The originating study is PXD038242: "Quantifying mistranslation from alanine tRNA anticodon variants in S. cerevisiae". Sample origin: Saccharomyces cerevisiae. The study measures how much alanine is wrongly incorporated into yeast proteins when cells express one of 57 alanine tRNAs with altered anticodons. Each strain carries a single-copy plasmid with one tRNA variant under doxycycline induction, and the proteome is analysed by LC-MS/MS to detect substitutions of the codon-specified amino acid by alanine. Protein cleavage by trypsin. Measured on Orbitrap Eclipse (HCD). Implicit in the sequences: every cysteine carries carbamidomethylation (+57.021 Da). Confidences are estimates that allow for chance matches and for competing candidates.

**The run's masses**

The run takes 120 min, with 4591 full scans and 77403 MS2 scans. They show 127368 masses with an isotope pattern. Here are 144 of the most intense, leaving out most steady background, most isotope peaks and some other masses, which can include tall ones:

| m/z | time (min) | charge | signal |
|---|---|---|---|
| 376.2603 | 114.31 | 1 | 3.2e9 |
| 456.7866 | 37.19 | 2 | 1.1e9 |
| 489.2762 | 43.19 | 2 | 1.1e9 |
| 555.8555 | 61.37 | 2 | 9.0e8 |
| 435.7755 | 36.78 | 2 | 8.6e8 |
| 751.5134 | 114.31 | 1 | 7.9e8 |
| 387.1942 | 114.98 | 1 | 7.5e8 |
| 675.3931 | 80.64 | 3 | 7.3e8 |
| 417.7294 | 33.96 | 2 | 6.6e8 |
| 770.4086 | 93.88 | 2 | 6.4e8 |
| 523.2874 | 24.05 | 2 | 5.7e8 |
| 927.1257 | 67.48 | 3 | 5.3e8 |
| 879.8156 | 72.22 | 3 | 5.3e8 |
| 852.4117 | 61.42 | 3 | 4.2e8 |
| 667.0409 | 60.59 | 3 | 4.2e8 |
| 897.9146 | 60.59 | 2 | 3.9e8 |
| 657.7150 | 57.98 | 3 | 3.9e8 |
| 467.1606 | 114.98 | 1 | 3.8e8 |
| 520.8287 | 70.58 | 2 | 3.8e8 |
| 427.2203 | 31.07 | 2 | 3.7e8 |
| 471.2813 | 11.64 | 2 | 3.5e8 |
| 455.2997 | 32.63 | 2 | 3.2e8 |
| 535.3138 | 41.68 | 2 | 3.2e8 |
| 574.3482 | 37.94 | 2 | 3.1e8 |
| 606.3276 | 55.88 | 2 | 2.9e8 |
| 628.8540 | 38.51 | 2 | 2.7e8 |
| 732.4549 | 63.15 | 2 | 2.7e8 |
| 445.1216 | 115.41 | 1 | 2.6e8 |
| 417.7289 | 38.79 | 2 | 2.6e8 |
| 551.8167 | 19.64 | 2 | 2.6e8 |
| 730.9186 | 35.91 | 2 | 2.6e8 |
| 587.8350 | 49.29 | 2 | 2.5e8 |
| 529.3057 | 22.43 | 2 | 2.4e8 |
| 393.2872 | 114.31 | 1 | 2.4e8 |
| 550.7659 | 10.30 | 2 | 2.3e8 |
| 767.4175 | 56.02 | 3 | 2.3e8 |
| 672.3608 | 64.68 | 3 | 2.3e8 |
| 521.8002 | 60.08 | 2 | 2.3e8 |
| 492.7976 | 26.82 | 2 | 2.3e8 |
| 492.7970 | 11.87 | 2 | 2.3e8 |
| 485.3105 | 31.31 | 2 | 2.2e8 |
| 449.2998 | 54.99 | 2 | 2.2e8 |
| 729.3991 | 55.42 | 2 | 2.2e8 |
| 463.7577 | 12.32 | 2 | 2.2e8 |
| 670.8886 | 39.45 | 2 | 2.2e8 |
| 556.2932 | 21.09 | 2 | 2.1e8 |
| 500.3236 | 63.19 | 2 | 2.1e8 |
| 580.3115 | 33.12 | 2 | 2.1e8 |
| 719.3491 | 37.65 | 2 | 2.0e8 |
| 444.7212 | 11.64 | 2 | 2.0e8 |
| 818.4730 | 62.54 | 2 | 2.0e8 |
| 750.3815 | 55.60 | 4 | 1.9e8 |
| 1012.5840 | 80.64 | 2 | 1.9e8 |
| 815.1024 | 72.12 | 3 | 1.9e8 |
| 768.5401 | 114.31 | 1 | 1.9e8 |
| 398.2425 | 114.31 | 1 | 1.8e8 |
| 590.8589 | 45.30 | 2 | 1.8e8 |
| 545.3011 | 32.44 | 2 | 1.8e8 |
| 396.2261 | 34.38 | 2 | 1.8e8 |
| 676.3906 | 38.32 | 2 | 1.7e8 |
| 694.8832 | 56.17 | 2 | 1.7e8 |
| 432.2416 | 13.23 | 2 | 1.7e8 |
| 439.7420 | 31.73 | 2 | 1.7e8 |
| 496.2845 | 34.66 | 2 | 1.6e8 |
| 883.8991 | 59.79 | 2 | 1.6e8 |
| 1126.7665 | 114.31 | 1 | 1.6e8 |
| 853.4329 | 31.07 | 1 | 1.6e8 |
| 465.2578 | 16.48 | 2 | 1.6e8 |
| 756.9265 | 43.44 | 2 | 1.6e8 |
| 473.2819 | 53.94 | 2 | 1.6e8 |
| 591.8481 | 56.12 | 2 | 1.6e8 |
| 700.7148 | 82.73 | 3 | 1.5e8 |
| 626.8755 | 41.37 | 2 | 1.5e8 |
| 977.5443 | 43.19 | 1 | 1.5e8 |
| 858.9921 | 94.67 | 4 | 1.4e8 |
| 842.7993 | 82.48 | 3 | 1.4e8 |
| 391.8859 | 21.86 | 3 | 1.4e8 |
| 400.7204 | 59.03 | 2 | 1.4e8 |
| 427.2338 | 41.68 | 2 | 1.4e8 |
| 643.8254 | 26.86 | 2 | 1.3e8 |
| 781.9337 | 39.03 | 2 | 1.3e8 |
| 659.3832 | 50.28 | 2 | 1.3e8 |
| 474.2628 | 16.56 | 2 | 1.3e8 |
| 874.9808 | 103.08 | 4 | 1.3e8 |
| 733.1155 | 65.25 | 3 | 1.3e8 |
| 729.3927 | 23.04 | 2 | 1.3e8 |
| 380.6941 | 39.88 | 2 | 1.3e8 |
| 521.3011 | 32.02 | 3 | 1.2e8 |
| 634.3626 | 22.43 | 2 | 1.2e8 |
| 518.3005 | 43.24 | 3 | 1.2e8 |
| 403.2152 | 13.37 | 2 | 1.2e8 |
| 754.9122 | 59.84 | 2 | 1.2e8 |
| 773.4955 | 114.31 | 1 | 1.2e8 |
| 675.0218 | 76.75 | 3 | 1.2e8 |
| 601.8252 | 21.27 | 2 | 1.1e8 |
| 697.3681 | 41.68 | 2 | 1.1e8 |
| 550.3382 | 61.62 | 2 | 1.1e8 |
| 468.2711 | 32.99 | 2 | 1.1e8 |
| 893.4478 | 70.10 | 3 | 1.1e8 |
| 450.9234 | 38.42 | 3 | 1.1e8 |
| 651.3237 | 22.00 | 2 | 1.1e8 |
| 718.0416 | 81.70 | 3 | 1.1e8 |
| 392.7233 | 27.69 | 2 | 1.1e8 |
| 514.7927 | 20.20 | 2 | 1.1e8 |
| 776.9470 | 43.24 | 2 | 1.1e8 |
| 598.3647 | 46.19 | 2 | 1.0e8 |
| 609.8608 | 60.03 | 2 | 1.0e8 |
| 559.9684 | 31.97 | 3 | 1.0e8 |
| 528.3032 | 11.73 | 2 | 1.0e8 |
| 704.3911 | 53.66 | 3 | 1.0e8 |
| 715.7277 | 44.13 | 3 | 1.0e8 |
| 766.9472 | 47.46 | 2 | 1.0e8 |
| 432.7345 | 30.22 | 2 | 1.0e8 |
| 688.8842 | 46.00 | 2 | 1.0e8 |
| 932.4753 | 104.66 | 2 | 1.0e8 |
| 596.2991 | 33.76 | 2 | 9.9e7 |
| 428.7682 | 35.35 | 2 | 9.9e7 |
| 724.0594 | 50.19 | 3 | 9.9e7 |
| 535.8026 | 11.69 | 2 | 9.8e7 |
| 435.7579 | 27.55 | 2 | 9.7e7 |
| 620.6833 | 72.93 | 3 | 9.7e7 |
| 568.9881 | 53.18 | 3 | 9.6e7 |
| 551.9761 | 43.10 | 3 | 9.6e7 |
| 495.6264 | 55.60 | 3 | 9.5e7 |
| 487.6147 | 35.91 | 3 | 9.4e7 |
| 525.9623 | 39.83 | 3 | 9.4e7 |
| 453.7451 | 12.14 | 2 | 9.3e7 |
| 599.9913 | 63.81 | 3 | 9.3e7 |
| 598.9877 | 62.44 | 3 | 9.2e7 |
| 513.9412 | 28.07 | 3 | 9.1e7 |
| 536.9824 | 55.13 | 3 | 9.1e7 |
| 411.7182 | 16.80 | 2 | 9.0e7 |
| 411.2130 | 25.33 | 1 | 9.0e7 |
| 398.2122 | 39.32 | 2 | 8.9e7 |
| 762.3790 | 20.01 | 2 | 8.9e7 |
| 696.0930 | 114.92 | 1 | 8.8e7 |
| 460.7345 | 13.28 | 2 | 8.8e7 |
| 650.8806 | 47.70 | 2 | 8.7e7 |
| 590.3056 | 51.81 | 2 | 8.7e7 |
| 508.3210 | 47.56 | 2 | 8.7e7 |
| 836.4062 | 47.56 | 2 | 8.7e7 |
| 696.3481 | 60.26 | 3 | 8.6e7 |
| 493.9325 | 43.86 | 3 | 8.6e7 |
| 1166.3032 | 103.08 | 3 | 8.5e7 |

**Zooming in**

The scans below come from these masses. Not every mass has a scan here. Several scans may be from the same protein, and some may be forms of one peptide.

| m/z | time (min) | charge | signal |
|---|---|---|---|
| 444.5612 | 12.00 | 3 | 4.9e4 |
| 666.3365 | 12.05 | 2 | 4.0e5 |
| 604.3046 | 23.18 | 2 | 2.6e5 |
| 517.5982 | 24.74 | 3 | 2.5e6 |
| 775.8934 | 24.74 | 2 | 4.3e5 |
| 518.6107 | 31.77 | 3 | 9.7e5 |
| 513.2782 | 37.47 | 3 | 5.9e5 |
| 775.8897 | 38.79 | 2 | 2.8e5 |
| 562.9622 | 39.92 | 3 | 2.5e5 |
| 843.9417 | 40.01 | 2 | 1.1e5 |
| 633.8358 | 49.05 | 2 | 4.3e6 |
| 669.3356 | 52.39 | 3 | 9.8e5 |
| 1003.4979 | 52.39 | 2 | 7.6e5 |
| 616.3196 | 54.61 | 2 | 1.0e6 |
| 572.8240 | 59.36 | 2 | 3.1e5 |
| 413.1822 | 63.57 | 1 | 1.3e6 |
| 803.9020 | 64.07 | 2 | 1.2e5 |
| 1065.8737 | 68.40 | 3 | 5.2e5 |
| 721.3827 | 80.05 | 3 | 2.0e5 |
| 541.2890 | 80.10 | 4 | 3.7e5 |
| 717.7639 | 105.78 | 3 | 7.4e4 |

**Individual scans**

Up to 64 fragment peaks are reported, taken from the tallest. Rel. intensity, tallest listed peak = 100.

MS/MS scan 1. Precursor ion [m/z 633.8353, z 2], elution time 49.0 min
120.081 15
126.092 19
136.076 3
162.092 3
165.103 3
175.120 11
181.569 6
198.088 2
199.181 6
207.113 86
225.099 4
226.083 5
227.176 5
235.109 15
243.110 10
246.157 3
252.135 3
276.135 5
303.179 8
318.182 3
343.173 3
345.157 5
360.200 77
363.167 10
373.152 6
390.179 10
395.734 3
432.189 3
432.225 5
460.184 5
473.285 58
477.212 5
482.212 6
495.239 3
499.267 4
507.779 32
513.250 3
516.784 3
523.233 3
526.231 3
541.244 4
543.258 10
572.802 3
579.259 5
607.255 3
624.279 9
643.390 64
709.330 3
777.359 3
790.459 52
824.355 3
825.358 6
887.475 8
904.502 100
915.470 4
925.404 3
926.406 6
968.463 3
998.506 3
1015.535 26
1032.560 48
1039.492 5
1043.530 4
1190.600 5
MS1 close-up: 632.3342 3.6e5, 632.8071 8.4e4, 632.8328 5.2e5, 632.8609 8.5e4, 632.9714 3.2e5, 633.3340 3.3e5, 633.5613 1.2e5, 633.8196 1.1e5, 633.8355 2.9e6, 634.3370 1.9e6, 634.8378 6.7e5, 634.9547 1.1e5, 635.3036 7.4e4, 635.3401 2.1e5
Peak assignments: y1 +R = 175.120 | y2 +A = 246.157 | y3 +G = 303.179 | y4 +G = 360.200 | y5 +I = 473.285 | y6 +K[Acetyl] = 643.390 | y7 +F = 790.459 | y7(2+) = 395.734 | y8 +N = 904.502 | y9 +Q = 1032.560 | y9(2+) = 516.784 | b2 +SF = 235.109 | b3 +Q = 363.167 | b4 +N = 477.212 | b5 +F = 624.279 | y4-17 = 343.173 | y8-17 = 887.475 | y9-17 = 1015.535 | b3-18 = 345.157 | b4-17 = 460.184 | b5-17 = 607.255 | b6-17 = 777.359 | a2 = 207.113 | int(QN) = 243.110 | int(FQ) = 276.135 | int(FK[Acetyl]) = 318.182 | int(FQN) = 390.179 | int(NFK[Acetyl]) = 432.225 | immonium F = 120.081 | immonium K(ac)-17 = 126.092
Suggested sequence: SFQNFK[Acetyl]IGGAR [99%]
Source protein: Fumarate hydratase, mitochondrial (FUM1, P08417)

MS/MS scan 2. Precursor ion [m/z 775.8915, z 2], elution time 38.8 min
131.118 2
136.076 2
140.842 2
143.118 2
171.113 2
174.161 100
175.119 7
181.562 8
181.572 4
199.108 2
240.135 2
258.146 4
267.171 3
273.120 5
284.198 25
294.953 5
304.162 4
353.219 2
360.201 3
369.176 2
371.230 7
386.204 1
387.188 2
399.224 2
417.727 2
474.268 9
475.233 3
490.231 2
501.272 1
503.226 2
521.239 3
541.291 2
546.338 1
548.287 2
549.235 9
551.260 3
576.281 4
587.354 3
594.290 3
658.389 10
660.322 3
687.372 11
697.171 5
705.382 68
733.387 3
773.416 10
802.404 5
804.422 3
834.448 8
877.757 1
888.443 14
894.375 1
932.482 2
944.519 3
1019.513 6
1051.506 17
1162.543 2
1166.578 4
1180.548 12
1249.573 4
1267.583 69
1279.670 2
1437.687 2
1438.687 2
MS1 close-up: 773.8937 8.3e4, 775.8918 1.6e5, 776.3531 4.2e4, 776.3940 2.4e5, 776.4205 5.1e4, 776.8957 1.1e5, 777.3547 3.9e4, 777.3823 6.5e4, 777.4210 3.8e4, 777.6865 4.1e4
Peak assignments: y1 +R = 175.119 | y2 +E = 304.162 | y3 +K[Acetyl] = 474.268 | y4 +I = 587.354 | y5 +A = 658.389 | y6 +D = 773.416 | y7 +D = 888.443 | y8 +Y = 1051.506 | y9 +E = 1180.548 | y10 +S = 1267.583 | y11 +K[Acetyl] = 1437.687 | b2 +LK[Acetyl] = 284.198 | b3 +S = 371.230 | y9-18 = 1162.543 | y10-18 = 1249.573 | b2-17 = 267.171 | b3-18 = 353.219 | int(K[Acetyl]SE-18) = 369.176 | int(K[Acetyl]SE) = 387.188 | immonium Y = 136.076 | immonium K(ac) = 143.118 | y11 iso1 = 1438.687
Suggested sequence: LK[Acetyl]SEYDDAIK[Acetyl]ER [90%]
Source protein: Vacuolar protein sorting-associated protein 30 (VPS30, Q02948)

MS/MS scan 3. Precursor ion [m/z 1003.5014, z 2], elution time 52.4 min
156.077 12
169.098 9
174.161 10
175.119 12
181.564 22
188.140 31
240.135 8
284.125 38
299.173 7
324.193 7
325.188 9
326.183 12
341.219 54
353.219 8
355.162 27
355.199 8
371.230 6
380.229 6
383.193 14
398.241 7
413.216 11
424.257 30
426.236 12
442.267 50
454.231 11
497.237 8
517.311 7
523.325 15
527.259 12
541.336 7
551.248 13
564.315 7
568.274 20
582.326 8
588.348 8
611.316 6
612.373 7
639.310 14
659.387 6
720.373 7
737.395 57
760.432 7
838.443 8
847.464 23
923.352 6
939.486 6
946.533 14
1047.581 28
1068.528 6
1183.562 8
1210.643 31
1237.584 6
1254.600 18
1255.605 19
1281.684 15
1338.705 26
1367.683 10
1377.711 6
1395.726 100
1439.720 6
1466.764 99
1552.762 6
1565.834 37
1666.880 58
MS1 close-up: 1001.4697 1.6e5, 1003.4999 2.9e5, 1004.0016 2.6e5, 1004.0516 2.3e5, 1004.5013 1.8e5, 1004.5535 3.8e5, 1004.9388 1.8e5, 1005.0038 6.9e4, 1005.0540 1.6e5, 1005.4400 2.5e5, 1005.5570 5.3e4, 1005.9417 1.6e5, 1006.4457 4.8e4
Peak assignments: y1 +H = 156.077 | y2 +K[Acetyl] = 326.183 | y3 +S = 413.216 | y4 +N = 527.259 | y6 +PL = 737.395 | y7 +T = 838.443 | y8 +T = 939.486 | y9 +E = 1068.528 | y10 +D = 1183.562 | y11 +A = 1254.600 | y12 +I = 1367.683 | y14 +NA = 1552.762 | b2 +AP = 169.098 | b3 +A = 240.135 | b4 +D = 355.162 | b5 +V = 454.231 | b6 +N = 568.274 | b7 +A = 639.310 | y6-17 = 720.373 | b6-17 = 551.248 | a5 = 426.236 | a7 = 611.316 | int(PAD) = 284.125 | int(NAI) = 299.173 | int(PLN) = 325.188 | int(PADV) = 383.193 | int(VNAI) = 398.241 | int(PADVN) = 497.237 | int(PLNSK[Acetyl]) = 582.326 | y11 iso1 = 1255.605
Suggested sequence: APADVNAIADETTPLNSK[Acetyl]H [99%]
Source protein: Iron transporter SMF3 (SMF3, Q12078)

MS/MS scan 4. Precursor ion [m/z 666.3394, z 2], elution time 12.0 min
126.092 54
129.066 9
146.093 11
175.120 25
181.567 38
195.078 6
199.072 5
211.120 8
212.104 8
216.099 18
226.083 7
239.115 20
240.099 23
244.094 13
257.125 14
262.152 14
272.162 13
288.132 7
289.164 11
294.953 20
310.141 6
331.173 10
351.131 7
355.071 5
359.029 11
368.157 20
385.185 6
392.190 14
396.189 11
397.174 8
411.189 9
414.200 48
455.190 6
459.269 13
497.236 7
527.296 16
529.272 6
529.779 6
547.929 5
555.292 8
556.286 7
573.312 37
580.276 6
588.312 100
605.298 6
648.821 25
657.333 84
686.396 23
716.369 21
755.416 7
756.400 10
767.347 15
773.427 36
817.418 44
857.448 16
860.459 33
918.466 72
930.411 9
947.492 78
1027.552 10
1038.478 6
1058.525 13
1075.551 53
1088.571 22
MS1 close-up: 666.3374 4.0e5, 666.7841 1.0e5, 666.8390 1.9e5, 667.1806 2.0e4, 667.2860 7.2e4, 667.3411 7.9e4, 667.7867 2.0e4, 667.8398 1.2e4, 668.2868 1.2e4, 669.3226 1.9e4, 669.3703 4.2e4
Peak assignments: y1 +R = 175.120 | y2 +N = 289.164 | y3 +K[Acetyl] = 459.269 | y4 +N = 573.312 | y5 +L = 686.396 | y6 +S = 773.427 | y7 +S = 860.459 | y8 +S = 947.492 | y9 +Q = 1075.551 | b2 +QQ = 257.125 | b3 +Q = 385.185 | y4-17 = 556.286 | y6-18 = 755.416 | y6-17 = 756.400 | y9-17 = 1058.525 | y9-18(2+) = 529.272 | b2-18 = 239.115 | b2-17 = 240.099 | b3-17 = 368.157 | b4-17 = 455.190 | precursor-18(2+) = 657.333 | int(QS) = 216.099 | immonium K(ac)-17 = 126.092 | y9-18(2+) iso1 = 529.779
Suggested sequence: QQQSSSLNK[Acetyl]NR [99%]
Source protein: Phosphatase PSR1 (PSR1, Q07800)

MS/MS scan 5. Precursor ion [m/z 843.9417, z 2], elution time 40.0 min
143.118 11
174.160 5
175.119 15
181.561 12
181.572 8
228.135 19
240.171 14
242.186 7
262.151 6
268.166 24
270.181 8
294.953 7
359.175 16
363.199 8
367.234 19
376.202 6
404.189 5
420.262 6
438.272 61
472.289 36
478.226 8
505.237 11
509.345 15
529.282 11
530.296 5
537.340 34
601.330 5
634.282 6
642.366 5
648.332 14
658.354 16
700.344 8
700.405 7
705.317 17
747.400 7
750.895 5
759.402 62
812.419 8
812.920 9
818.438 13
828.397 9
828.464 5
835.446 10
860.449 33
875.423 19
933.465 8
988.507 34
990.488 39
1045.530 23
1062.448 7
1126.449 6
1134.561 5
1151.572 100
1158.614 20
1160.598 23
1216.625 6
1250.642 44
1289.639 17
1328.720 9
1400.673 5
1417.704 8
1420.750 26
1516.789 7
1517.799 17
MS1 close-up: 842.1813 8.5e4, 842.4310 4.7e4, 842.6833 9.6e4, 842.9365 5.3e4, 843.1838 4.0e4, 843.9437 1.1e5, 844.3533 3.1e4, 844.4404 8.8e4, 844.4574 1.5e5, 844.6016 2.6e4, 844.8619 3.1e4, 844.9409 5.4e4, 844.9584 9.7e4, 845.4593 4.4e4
Peak assignments: y1 +R = 175.119 | y2 +S = 262.151 | y3 +T = 363.199 | y4 +D = 478.226 | y5 +K[Acetyl] = 648.332 | y6 +V = 747.400 | y7 +A = 818.438 | y8 +D = 933.465 | y9 +G = 990.488 | y10 +K[Acetyl] = 1160.598 | y11 +E = 1289.639 | y12 +Q = 1417.704 | b3 +GIV = 270.181 | y12-17 = 1400.673 | y12-18(2+) = 700.344 | a2 = 143.118 | a3 = 242.186
Suggested sequence: GIVQEK[Acetyl]GDAVK[Acetyl]DTSR [90%]
Source protein: Phosphatase PSR1 (PSR1, Q07800)

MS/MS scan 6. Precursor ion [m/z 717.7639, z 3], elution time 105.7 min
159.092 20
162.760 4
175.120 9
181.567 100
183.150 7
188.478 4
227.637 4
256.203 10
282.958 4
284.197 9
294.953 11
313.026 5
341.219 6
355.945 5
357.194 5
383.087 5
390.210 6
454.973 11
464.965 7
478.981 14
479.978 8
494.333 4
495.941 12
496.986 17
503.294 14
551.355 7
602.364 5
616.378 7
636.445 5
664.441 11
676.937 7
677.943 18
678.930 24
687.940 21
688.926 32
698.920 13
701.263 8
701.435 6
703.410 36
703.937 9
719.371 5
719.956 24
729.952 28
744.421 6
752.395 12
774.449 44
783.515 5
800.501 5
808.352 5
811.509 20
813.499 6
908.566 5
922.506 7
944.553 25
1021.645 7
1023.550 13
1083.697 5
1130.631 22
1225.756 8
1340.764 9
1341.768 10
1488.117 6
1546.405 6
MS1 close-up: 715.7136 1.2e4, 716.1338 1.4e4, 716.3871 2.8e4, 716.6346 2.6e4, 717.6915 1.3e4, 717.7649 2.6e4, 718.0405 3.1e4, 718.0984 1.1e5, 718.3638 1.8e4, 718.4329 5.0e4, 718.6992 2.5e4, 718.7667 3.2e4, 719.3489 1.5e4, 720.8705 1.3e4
Peak assignments: y1 +R = 175.120 | y3 +QS = 390.210 | y4 +L = 503.294 | y5 +L = 616.378 | y6 +S = 703.410 | y7 +A = 774.449 | y8 +K[Acetyl] = 944.553 | y9 +W = 1130.631 | y11 +PL = 1340.764 | y12(2+) +F = 744.421 | b2 +K[Acetyl]L = 284.197 | b3 +G = 341.219 | b5 +PL = 551.355 | b6 +I = 664.441 | b7 +F = 811.509 | b8 +P = 908.566 | b9 +L = 1021.645 | a2 = 256.203 | a6 = 636.445 | a7 = 783.515 | immonium W = 159.092 | y11 iso1 = 1341.768
Suggested sequence: K[Acetyl]LGPLIFPLWK[Acetyl]ASLLQSR [90%]
Source protein: Uncharacterized protein ANR2 (ANR2, P36090)

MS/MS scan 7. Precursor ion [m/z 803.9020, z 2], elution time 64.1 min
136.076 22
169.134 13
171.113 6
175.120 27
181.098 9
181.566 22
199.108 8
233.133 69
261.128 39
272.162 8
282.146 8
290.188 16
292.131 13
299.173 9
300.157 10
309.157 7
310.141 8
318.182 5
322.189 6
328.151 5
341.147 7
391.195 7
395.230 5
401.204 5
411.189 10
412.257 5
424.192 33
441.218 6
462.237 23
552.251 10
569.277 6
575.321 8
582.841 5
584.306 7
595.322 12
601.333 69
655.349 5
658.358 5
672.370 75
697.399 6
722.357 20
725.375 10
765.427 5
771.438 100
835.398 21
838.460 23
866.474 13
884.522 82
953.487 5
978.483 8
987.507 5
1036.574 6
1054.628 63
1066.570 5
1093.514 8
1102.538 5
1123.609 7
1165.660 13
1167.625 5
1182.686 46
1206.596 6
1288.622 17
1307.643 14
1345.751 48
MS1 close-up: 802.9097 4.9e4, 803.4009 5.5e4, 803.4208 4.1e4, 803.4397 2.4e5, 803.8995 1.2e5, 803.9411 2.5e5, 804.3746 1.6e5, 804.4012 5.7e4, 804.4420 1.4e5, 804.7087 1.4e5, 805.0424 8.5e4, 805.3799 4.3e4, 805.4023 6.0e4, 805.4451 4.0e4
Peak assignments: y1 +R = 175.120 | y7 = 978.483 | y8 +D = 1093.514 | y9 +L = 1206.596 | y10 +T = 1307.643 | b2 +K[Acetyl]E = 300.157 | b3 +T = 401.204 | b2-18 = 282.146 | a2 = 272.162
Suggested sequence: K[Acetyl]ETLDQEWNFVR [90%]
Source protein: Inactive deaminase YJL070C (YJL070C, P40361)

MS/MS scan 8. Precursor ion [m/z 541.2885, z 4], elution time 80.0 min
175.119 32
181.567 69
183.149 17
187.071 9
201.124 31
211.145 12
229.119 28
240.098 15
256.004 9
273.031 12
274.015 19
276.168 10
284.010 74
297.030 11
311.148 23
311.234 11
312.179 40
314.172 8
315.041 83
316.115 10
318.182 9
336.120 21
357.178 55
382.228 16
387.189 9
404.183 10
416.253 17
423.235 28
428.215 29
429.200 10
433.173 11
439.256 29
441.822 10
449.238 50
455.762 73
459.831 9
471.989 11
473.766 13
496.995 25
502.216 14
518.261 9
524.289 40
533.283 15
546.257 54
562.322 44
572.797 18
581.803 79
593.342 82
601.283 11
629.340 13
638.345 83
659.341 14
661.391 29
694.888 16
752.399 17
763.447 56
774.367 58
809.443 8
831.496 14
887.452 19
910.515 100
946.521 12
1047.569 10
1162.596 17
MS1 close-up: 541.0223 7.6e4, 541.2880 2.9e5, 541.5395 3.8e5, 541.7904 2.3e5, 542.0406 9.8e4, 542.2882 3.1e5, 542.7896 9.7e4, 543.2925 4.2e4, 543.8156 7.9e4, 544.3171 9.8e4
Peak assignments: y1 +R = 175.119 | y2 +H = 312.179 | y3 +H = 449.238 | y4 +I = 562.322 | y5 +V = 661.391 | y6 +K[Acetyl] = 831.496 | y6(2+) = 416.253 | y7 +D = 946.521 | y7(2+) = 473.766 | y8 +T = 1047.569 | y8(2+) = 524.289 | y9 +D = 1162.596 | y9(2+) = 581.803 | y10(2+) +L = 638.345 | y11(2+) +I = 694.888 | y12(2+) +D = 752.399 | b3 +YGD = 336.120 | b4 +P = 433.173 | b5 +L = 546.257 | b6 +L = 659.341 | b7 +D = 774.367 | b8 +I = 887.452 | y9-18(2+) = 572.797 | y10-18(2+) = 629.340 | a5 = 518.261 | int(PL-28) = 183.149 | int(LD-28) = 201.124 | int(PL) = 211.145 | int(LD) = 229.119 | int(TDK[Acetyl]) = 387.189 | int(DPLL) = 439.256 | int(DTDK[Acetyl]) = 502.216
Suggested sequence: YGDPLLDILDTDK[Acetyl]VIHHR [99%]
Source protein: Phosphatase PSR1 (PSR1, Q07800)

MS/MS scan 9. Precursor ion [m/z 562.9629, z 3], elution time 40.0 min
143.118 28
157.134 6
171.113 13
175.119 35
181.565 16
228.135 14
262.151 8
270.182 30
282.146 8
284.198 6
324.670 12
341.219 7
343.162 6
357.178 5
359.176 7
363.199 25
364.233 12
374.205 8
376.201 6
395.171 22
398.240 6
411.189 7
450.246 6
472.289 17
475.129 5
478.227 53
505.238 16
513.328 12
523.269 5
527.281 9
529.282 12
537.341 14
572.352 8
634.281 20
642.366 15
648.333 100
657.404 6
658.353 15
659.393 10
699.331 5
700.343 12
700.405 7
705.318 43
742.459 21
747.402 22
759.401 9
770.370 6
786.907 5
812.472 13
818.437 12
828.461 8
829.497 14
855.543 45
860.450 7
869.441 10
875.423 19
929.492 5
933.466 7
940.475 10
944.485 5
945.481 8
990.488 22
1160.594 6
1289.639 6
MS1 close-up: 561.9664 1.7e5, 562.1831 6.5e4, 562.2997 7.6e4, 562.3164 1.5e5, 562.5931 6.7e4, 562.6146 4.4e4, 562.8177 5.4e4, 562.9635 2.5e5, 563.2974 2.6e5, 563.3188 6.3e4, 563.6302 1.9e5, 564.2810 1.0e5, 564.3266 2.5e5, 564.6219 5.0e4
The same neutral mass as scan 5, in a different charge state and at about the same time. The peaks in common include scan 5's y4, y5, y6, y7, y8, y9, y10 and y11.
Peak assignments: y1 +R = 175.119 | y2 +S = 262.151 | y3 +T = 363.199 | y4 +D = 478.227 | y5 +K[Acetyl] = 648.333 | y5(2+) = 324.670 | y6 +V = 747.402 | y6(2+) = 374.205 | y7 +A = 818.437 | y8 +D = 933.466 | y9 +G = 990.488 | y10 +K[Acetyl] = 1160.594 | y11 +E = 1289.639 | b2 +GI = 171.113 | b3 +V = 270.182 | b4 +Q = 398.240 | b5 +E = 527.281 | b8 +K[Acetyl]GD = 869.441 | b9 +A = 940.475 | y12-18(2+) = 700.343 | a2 = 143.118 | int(VQ) = 228.135 | int(IVQ) = 341.219 | int(K[Acetyl]GD) = 343.162 | int(VQE) = 357.178
Suggested sequence: GIVQEK[Acetyl]GDAVK[Acetyl]DTSR [90%]
Source protein: Phosphatase PSR1 (PSR1, Q07800)

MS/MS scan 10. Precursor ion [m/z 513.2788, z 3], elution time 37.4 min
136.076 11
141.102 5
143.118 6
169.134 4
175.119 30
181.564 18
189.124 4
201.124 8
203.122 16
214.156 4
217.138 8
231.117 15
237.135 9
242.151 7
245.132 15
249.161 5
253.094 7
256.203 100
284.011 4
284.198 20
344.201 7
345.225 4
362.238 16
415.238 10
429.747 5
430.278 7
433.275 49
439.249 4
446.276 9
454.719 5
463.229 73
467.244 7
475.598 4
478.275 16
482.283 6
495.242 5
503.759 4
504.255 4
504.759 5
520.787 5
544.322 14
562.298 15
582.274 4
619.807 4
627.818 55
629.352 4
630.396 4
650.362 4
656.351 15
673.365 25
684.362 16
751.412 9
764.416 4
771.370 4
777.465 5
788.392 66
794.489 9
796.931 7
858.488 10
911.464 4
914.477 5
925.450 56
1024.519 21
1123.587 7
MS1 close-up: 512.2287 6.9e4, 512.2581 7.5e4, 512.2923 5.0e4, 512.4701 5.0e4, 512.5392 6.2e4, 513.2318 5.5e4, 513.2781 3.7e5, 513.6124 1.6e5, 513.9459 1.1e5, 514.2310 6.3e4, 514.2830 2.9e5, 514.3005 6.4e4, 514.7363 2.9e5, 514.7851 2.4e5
Peak assignments: y1 +R = 175.119 | y4 +GVV = 430.278 | y5 +N = 544.322 | y6 +E = 673.365 | y7 +D = 788.392 | y8 +H = 925.450 | y8(2+) = 463.229 | y9 +V = 1024.519 | y10 +V = 1123.587 | y10(2+) = 562.298 | y11(2+) +M = 627.818 | y12(2+) +L = 684.362 | b2 +K[Acetyl]L = 284.198 | b3 +M = 415.238 | y7-17 = 771.370 | y8-17(2+) = 454.719 | y9-18(2+) = 503.759 | y9-17(2+) = 504.255 | a1 = 143.118 | a2 = 256.203 | int(MV-28) = 203.122 | int(LM-28) = 217.138 | int(MV) = 231.117 | int(VH) = 237.135 | int(LM) = 245.132 | int(HD) = 253.094 | int(LMV) = 344.201 | int(MVVH) = 467.244
Suggested sequence: K[Acetyl]LMVVHDENGVVR [99%]
Source protein: Iron transporter SMF3 (SMF3, Q12078)

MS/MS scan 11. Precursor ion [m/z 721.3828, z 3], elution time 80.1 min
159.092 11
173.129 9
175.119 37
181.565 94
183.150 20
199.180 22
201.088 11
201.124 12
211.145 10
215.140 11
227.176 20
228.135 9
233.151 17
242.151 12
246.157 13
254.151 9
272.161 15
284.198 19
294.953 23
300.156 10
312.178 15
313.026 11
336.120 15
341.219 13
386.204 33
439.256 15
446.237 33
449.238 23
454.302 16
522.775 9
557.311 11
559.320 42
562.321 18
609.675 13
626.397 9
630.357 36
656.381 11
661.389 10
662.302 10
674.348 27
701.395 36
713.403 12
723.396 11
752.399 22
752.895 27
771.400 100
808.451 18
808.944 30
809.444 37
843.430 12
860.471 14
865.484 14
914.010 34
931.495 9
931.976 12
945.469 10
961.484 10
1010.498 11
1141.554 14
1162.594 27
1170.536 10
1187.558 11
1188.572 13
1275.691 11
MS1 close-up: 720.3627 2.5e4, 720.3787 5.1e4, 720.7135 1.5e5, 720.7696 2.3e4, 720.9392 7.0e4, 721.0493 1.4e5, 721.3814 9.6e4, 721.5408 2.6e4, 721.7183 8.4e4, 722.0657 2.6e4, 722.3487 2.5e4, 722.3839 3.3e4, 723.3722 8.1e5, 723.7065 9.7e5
Same neutral mass as scan 8, at another charge and at about the same time. The peaks in common include that scan's b3, y1, y2, y3, y4, y5, y9 and y12(2+).
Peak assignments: y1 +R = 175.119 | y2 +H = 312.178 | y3 +H = 449.238 | y4 +I = 562.321 | y5 +V = 661.389 | y9 = 1162.594 | y10 +L = 1275.691 | y12(2+) +DI = 752.399 | y13(2+) +L = 808.944 | y14(2+) +L = 865.484 | y15(2+) +P = 914.010 | y15(3+) = 609.675 | b3 +YGD = 336.120 | int(DPLL) = 439.256 | y12(2+) iso1 = 752.895 | y13(2+) iso1 = 809.444
Suggested sequence: YGDPLLDILDTDK[Acetyl]VIHHR [99%]
Source protein: Phosphatase PSR1 (PSR1, Q07800)

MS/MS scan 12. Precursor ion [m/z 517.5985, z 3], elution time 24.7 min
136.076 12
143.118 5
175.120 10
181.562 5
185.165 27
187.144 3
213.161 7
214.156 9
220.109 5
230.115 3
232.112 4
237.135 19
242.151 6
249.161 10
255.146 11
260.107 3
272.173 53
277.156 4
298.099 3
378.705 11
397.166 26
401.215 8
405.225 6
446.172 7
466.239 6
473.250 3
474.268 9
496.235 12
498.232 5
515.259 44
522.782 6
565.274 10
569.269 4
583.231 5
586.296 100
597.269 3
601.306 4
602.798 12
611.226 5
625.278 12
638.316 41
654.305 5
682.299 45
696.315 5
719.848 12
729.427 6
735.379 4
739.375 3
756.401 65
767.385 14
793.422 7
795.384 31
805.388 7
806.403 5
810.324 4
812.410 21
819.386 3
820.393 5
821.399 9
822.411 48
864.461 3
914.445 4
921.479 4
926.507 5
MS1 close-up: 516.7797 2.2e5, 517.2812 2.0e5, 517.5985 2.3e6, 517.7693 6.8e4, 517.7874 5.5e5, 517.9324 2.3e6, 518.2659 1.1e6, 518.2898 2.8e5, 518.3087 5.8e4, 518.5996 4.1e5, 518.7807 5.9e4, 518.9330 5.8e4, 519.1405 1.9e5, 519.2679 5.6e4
Peak assignments: y1 +R = 175.120 | y2 +P = 272.173 | y3 +E = 401.215 | y4 +N = 515.259 | y5 +A = 586.296 | y6 +K[Acetyl] = 756.401 | y6(2+) = 378.705 | y8 +GI = 926.507 | b2 +VH = 237.135 | b3 +C = 397.166 | b4 +V = 496.235 | b5 +E = 625.278 | b6 +G = 682.299 | b7 +I = 795.384 | y2-17 = 255.146 | y4-17 = 498.232 | y5-17 = 569.269 | y6-17 = 739.375 | a6 = 654.305 | a7 = 767.385 | int(K[Acetyl]A-28) = 214.156 | int(CV-28) = 232.112 | int(K[Acetyl]A) = 242.151 | int(CV) = 260.107 | int(HC) = 298.099 | int(CVEG) = 446.172 | immonium K(ac) = 143.118
Suggested sequence: VHCVEGIK[Acetyl]ANEPR [99%]
Source protein: Fumarate hydratase, mitochondrial (FUM1, P08417)

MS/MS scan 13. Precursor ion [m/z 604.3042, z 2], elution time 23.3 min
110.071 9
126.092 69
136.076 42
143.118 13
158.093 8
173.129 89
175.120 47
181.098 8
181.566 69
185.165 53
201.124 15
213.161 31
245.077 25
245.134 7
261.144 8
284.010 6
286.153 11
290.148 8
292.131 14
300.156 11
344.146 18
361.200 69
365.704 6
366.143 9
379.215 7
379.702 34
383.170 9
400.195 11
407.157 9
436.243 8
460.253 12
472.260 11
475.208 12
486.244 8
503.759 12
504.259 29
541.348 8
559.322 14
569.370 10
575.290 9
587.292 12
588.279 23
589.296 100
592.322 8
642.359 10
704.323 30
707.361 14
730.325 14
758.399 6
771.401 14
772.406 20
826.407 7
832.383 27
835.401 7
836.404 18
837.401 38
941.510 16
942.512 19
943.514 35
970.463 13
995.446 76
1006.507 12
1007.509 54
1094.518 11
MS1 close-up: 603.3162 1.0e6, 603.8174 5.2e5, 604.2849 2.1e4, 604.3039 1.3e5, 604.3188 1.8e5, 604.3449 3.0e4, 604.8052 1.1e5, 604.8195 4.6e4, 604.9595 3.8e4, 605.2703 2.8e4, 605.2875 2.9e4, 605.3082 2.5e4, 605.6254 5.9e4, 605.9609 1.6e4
Peak assignments: y1 +R = 175.120 | y5 = 589.296 | y6 +D = 704.323 | y7 +Q = 832.383 | y8 +Y = 995.446 | y9 +V = 1094.518 | b2 +IV = 213.161 | y1-17 = 158.093 | a2 = 185.165 | int(YQD) = 407.157 | immonium Y = 136.076
Suggested sequence: IVYQDPETSR [99%]
Source protein: Inactive deaminase YJL070C (YJL070C, P40361)

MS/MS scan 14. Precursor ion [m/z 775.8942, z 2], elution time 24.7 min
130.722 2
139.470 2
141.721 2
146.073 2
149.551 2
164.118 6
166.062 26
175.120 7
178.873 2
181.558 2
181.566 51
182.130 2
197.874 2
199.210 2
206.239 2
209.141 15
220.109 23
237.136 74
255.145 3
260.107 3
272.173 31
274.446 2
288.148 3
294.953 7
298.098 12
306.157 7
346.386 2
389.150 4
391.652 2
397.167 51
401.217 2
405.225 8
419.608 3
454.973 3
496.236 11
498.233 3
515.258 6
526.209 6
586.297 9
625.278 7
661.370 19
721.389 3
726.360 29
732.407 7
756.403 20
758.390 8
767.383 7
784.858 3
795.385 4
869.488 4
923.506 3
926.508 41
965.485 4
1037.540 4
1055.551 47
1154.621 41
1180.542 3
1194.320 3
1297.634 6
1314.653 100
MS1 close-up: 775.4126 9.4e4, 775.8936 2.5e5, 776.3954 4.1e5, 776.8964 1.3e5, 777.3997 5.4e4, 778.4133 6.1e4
Same neutral mass as scan 12, at another charge and at about the same time. The peaks in common include that scan's b7, y1, y2, y3, y4, y5, y6 and y8.
Peak assignments: y1 +R = 175.120 | y2 +P = 272.173 | y3 +E = 401.217 | y4 +N = 515.258 | y5 +A = 586.297 | y6 +K[Acetyl] = 756.403 | y7 +I = 869.488 | y8 +G = 926.508 | y9 +E = 1055.551 | y10 +V = 1154.621 | y11 +C = 1314.653 | y12(2+) +H = 726.360 | b2 +VH = 237.136 | b3 +C = 397.167 | b4 +V = 496.236 | b5 +E = 625.278 | b7 +GI = 795.385 | b8 +K[Acetyl] = 965.485 | y2-17 = 255.145 | y4-17 = 498.233 | y9-18 = 1037.540 | y11-17 = 1297.634 | a2 = 209.141 | precursor-17(2+) = 767.383 | int(CV) = 260.107 | int(HC) = 298.098 | int(CVE) = 389.150 | int(HCVE) = 526.209
Suggested sequence: VHCVEGIK[Acetyl]ANEPR [99%]
Source protein: Fumarate hydratase, mitochondrial (FUM1, P08417)

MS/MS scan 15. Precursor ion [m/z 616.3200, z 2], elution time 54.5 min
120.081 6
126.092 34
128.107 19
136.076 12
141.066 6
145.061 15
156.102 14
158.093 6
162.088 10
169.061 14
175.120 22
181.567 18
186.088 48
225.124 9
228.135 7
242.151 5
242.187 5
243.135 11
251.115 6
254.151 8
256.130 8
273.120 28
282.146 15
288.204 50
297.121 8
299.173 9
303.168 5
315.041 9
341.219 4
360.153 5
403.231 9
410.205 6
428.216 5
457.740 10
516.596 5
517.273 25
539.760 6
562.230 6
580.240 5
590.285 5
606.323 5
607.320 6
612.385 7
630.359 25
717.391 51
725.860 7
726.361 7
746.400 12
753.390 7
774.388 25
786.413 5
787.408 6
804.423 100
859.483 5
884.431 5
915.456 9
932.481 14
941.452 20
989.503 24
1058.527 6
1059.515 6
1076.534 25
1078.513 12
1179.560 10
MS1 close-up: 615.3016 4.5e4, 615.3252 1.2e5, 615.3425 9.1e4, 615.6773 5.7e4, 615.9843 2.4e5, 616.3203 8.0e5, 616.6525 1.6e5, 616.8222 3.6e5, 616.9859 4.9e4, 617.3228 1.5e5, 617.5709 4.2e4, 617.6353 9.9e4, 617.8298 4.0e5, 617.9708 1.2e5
Peak assignments: -
Suggested sequence: not identified

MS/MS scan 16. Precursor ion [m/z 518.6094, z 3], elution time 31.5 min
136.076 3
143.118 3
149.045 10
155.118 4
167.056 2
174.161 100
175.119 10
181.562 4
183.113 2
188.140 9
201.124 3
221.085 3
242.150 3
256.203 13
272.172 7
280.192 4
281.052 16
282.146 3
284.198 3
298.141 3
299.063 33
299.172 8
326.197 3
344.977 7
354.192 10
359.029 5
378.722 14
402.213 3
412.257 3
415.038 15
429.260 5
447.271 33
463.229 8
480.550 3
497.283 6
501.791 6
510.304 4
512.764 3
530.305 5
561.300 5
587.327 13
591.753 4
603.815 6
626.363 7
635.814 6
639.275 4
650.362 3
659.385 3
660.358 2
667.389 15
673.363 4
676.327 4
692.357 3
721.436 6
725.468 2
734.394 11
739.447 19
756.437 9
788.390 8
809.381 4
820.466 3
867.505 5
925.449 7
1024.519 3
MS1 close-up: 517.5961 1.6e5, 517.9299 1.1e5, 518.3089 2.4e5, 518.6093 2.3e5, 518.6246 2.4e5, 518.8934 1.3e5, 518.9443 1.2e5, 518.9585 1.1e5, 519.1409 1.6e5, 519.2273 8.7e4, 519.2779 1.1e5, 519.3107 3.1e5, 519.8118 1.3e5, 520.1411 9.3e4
Compared with scan 10, this peptide measures about 15.99 Da heavier. Recurring here: that scan's b2, y1, y6, y7, y8, y8(2+) and y9. Moved by the same mass, divided by the ion's charge: that scan's y11(2+) to 635.814, y12(2+) to 692.357.
Peak assignments: y1 +R = 175.119 | y6 = 673.363 | y7 +D = 788.390 | y8 +H = 925.449 | y8(2+) = 463.229 | y9 +V = 1024.519 | y9(2+) = 512.764 | y11(2+) +M[Oxidation]V = 635.814 | y12(2+) +L = 692.357 | b2 +K[Acetyl]L = 284.198 | b4 +M[Oxidation]V = 530.305 | y11-64(2+) = 603.815 | y12-64(2+) = 660.358 | a1 = 143.118 | a2 = 256.203
Suggested sequence: K[Acetyl]LM[Oxidation]VVHDENGVVR [90%]
Source protein: Iron transporter SMF3 (SMF3, Q12078)

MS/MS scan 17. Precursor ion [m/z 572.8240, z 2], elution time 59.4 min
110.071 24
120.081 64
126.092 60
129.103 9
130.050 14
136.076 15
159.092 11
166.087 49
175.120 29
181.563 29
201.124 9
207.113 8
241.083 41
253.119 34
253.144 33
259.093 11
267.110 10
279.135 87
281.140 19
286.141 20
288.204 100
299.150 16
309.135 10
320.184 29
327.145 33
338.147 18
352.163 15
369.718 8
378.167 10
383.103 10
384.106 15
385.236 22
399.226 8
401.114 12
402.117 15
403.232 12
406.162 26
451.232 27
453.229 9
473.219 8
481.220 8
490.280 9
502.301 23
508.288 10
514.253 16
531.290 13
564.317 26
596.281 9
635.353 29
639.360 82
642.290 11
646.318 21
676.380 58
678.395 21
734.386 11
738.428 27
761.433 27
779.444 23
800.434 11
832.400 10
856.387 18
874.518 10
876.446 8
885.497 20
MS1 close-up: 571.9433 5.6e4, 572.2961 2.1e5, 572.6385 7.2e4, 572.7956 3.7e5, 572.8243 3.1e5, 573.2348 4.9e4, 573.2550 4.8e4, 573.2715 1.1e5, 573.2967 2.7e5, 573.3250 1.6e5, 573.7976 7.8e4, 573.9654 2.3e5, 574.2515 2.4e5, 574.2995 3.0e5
Peak assignments: y1 +F = 166.087 | y2 +S = 253.119 | b5 = 508.288 | b6 +K[Acetyl] = 678.395 | b7 +T = 779.444 | b9(2+) +LS = 490.280 | b7-18 = 761.433 | b8-18 = 874.518 | immonium H = 110.071 | immonium F = 120.081 | immonium K(ac)-17 = 126.092
Suggested sequence: VAHSLK[Acetyl]TLSF [99%]
Source protein: Fumarate hydratase, mitochondrial (FUM1, P08417)

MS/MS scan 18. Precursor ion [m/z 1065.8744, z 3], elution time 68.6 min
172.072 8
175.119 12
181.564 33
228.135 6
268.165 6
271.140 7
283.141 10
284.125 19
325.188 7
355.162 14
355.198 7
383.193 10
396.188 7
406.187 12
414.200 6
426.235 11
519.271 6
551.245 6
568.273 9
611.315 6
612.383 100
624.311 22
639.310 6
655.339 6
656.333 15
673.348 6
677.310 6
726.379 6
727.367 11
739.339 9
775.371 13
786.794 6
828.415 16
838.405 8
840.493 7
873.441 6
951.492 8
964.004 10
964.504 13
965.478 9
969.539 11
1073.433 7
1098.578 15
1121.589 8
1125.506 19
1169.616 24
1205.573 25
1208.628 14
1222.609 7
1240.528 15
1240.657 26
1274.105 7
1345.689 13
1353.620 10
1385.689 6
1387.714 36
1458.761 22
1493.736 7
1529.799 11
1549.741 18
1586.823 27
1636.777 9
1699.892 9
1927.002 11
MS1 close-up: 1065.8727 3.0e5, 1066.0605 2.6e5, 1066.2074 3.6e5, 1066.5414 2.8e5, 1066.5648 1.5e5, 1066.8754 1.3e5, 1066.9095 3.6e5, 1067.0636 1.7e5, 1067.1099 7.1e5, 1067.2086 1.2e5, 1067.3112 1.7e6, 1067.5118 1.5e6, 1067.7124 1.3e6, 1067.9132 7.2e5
Peak assignments: y1 +R = 175.119 | y5 = 624.311 | y6 +D = 739.339 | y7 +V = 838.405 | y8 +I = 951.492 | y9 +K[Acetyl] = 1121.589 | y10 +S = 1208.628 | y11 +H = 1345.689 | y11(2+) = 673.348 | y16 = 1927.002 | y16(2+) = 964.004 | y21(2+) = 1222.609 | b4 = 355.162 | b6 +VN = 568.273 | b7 +A = 639.310 | b6-17 = 551.245 | a7 = 611.315 | y16(2+) iso1 = 964.504
Suggested sequence: APADVNAIADETTPLNSK[Acetyl]HSK[Acetyl]IVDFTNSR [35%]
Source protein: Iron transporter SMF3 (SMF3, Q12078), if the peptide is right

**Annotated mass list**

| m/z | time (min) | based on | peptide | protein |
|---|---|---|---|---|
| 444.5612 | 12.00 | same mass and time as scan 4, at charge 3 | QQQSSSLNK[Acetyl]NR | PSR1 |
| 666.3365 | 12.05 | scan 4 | QQQSSSLNK[Acetyl]NR | PSR1 |
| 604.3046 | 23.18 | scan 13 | IVYQDPETSR | YJL070C |
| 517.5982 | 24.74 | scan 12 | VHCVEGIK[Acetyl]ANEPR | FUM1 |
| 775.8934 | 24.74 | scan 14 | VHCVEGIK[Acetyl]ANEPR | FUM1 |
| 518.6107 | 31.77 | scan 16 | K[Acetyl]LM[Oxidation]VVHDENGVVR | SMF3 |
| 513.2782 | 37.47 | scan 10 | K[Acetyl]LMVVHDENGVVR | SMF3 |
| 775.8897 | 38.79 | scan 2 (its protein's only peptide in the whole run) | LK[Acetyl]SEYDDAIK[Acetyl]ER | VPS30 (rests on one peptide) |
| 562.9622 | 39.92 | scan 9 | GIVQEK[Acetyl]GDAVK[Acetyl]DTSR | PSR1 |
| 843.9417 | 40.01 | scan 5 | GIVQEK[Acetyl]GDAVK[Acetyl]DTSR | PSR1 |
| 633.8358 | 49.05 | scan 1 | SFQNFK[Acetyl]IGGAR | FUM1 |
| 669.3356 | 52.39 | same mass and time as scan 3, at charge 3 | APADVNAIADETTPLNSK[Acetyl]H | SMF3 |
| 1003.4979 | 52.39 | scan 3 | APADVNAIADETTPLNSK[Acetyl]H | SMF3 |
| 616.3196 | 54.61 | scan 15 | unlabelled | - |
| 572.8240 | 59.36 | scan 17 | VAHSLK[Acetyl]TLSF | FUM1 |
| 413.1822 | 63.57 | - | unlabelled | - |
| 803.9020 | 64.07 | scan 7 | K[Acetyl]ETLDQEWNFVR | YJL070C |
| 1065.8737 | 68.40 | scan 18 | APADVNAIADETTPLNSK[Acetyl]HSK[Acetyl]IVDFTNSR (only a guess) | SMF3, if the peptide is right |
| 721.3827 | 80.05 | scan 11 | YGDPLLDILDTDK[Acetyl]VIHHR | PSR1 |
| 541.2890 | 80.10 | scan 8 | YGDPLLDILDTDK[Acetyl]VIHHR | PSR1 |
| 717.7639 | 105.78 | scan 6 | K[Acetyl]LGPLIFPLWK[Acetyl]ASLLQSR | ANR2 |

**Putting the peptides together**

- Scans 1, 12, 14 and 17: 3 peptides of Fumarate hydratase, mitochondrial (FUM1, P08417). These scans cover residues 53-63, 240-249 and 410-422 of its 488 residues.
- Scans 3, 10 and 16: 2 peptides of Iron transporter SMF3 (SMF3, Q12078). These scans cover residues 400-431 of its 473 residues. Scan 18 may belong here too.
- Scans 4, 5, 8, 9 and 11: 3 peptides of Phosphatase PSR1 (PSR1, Q07800). These scans cover residues 25-35, 137-151 and 325-342 of its 427 residues.
- Scans 7 and 13: 2 peptides of Inactive deaminase YJL070C (YJL070C, P40361). These scans cover residues 371-380 and 867-878 of its 888 residues.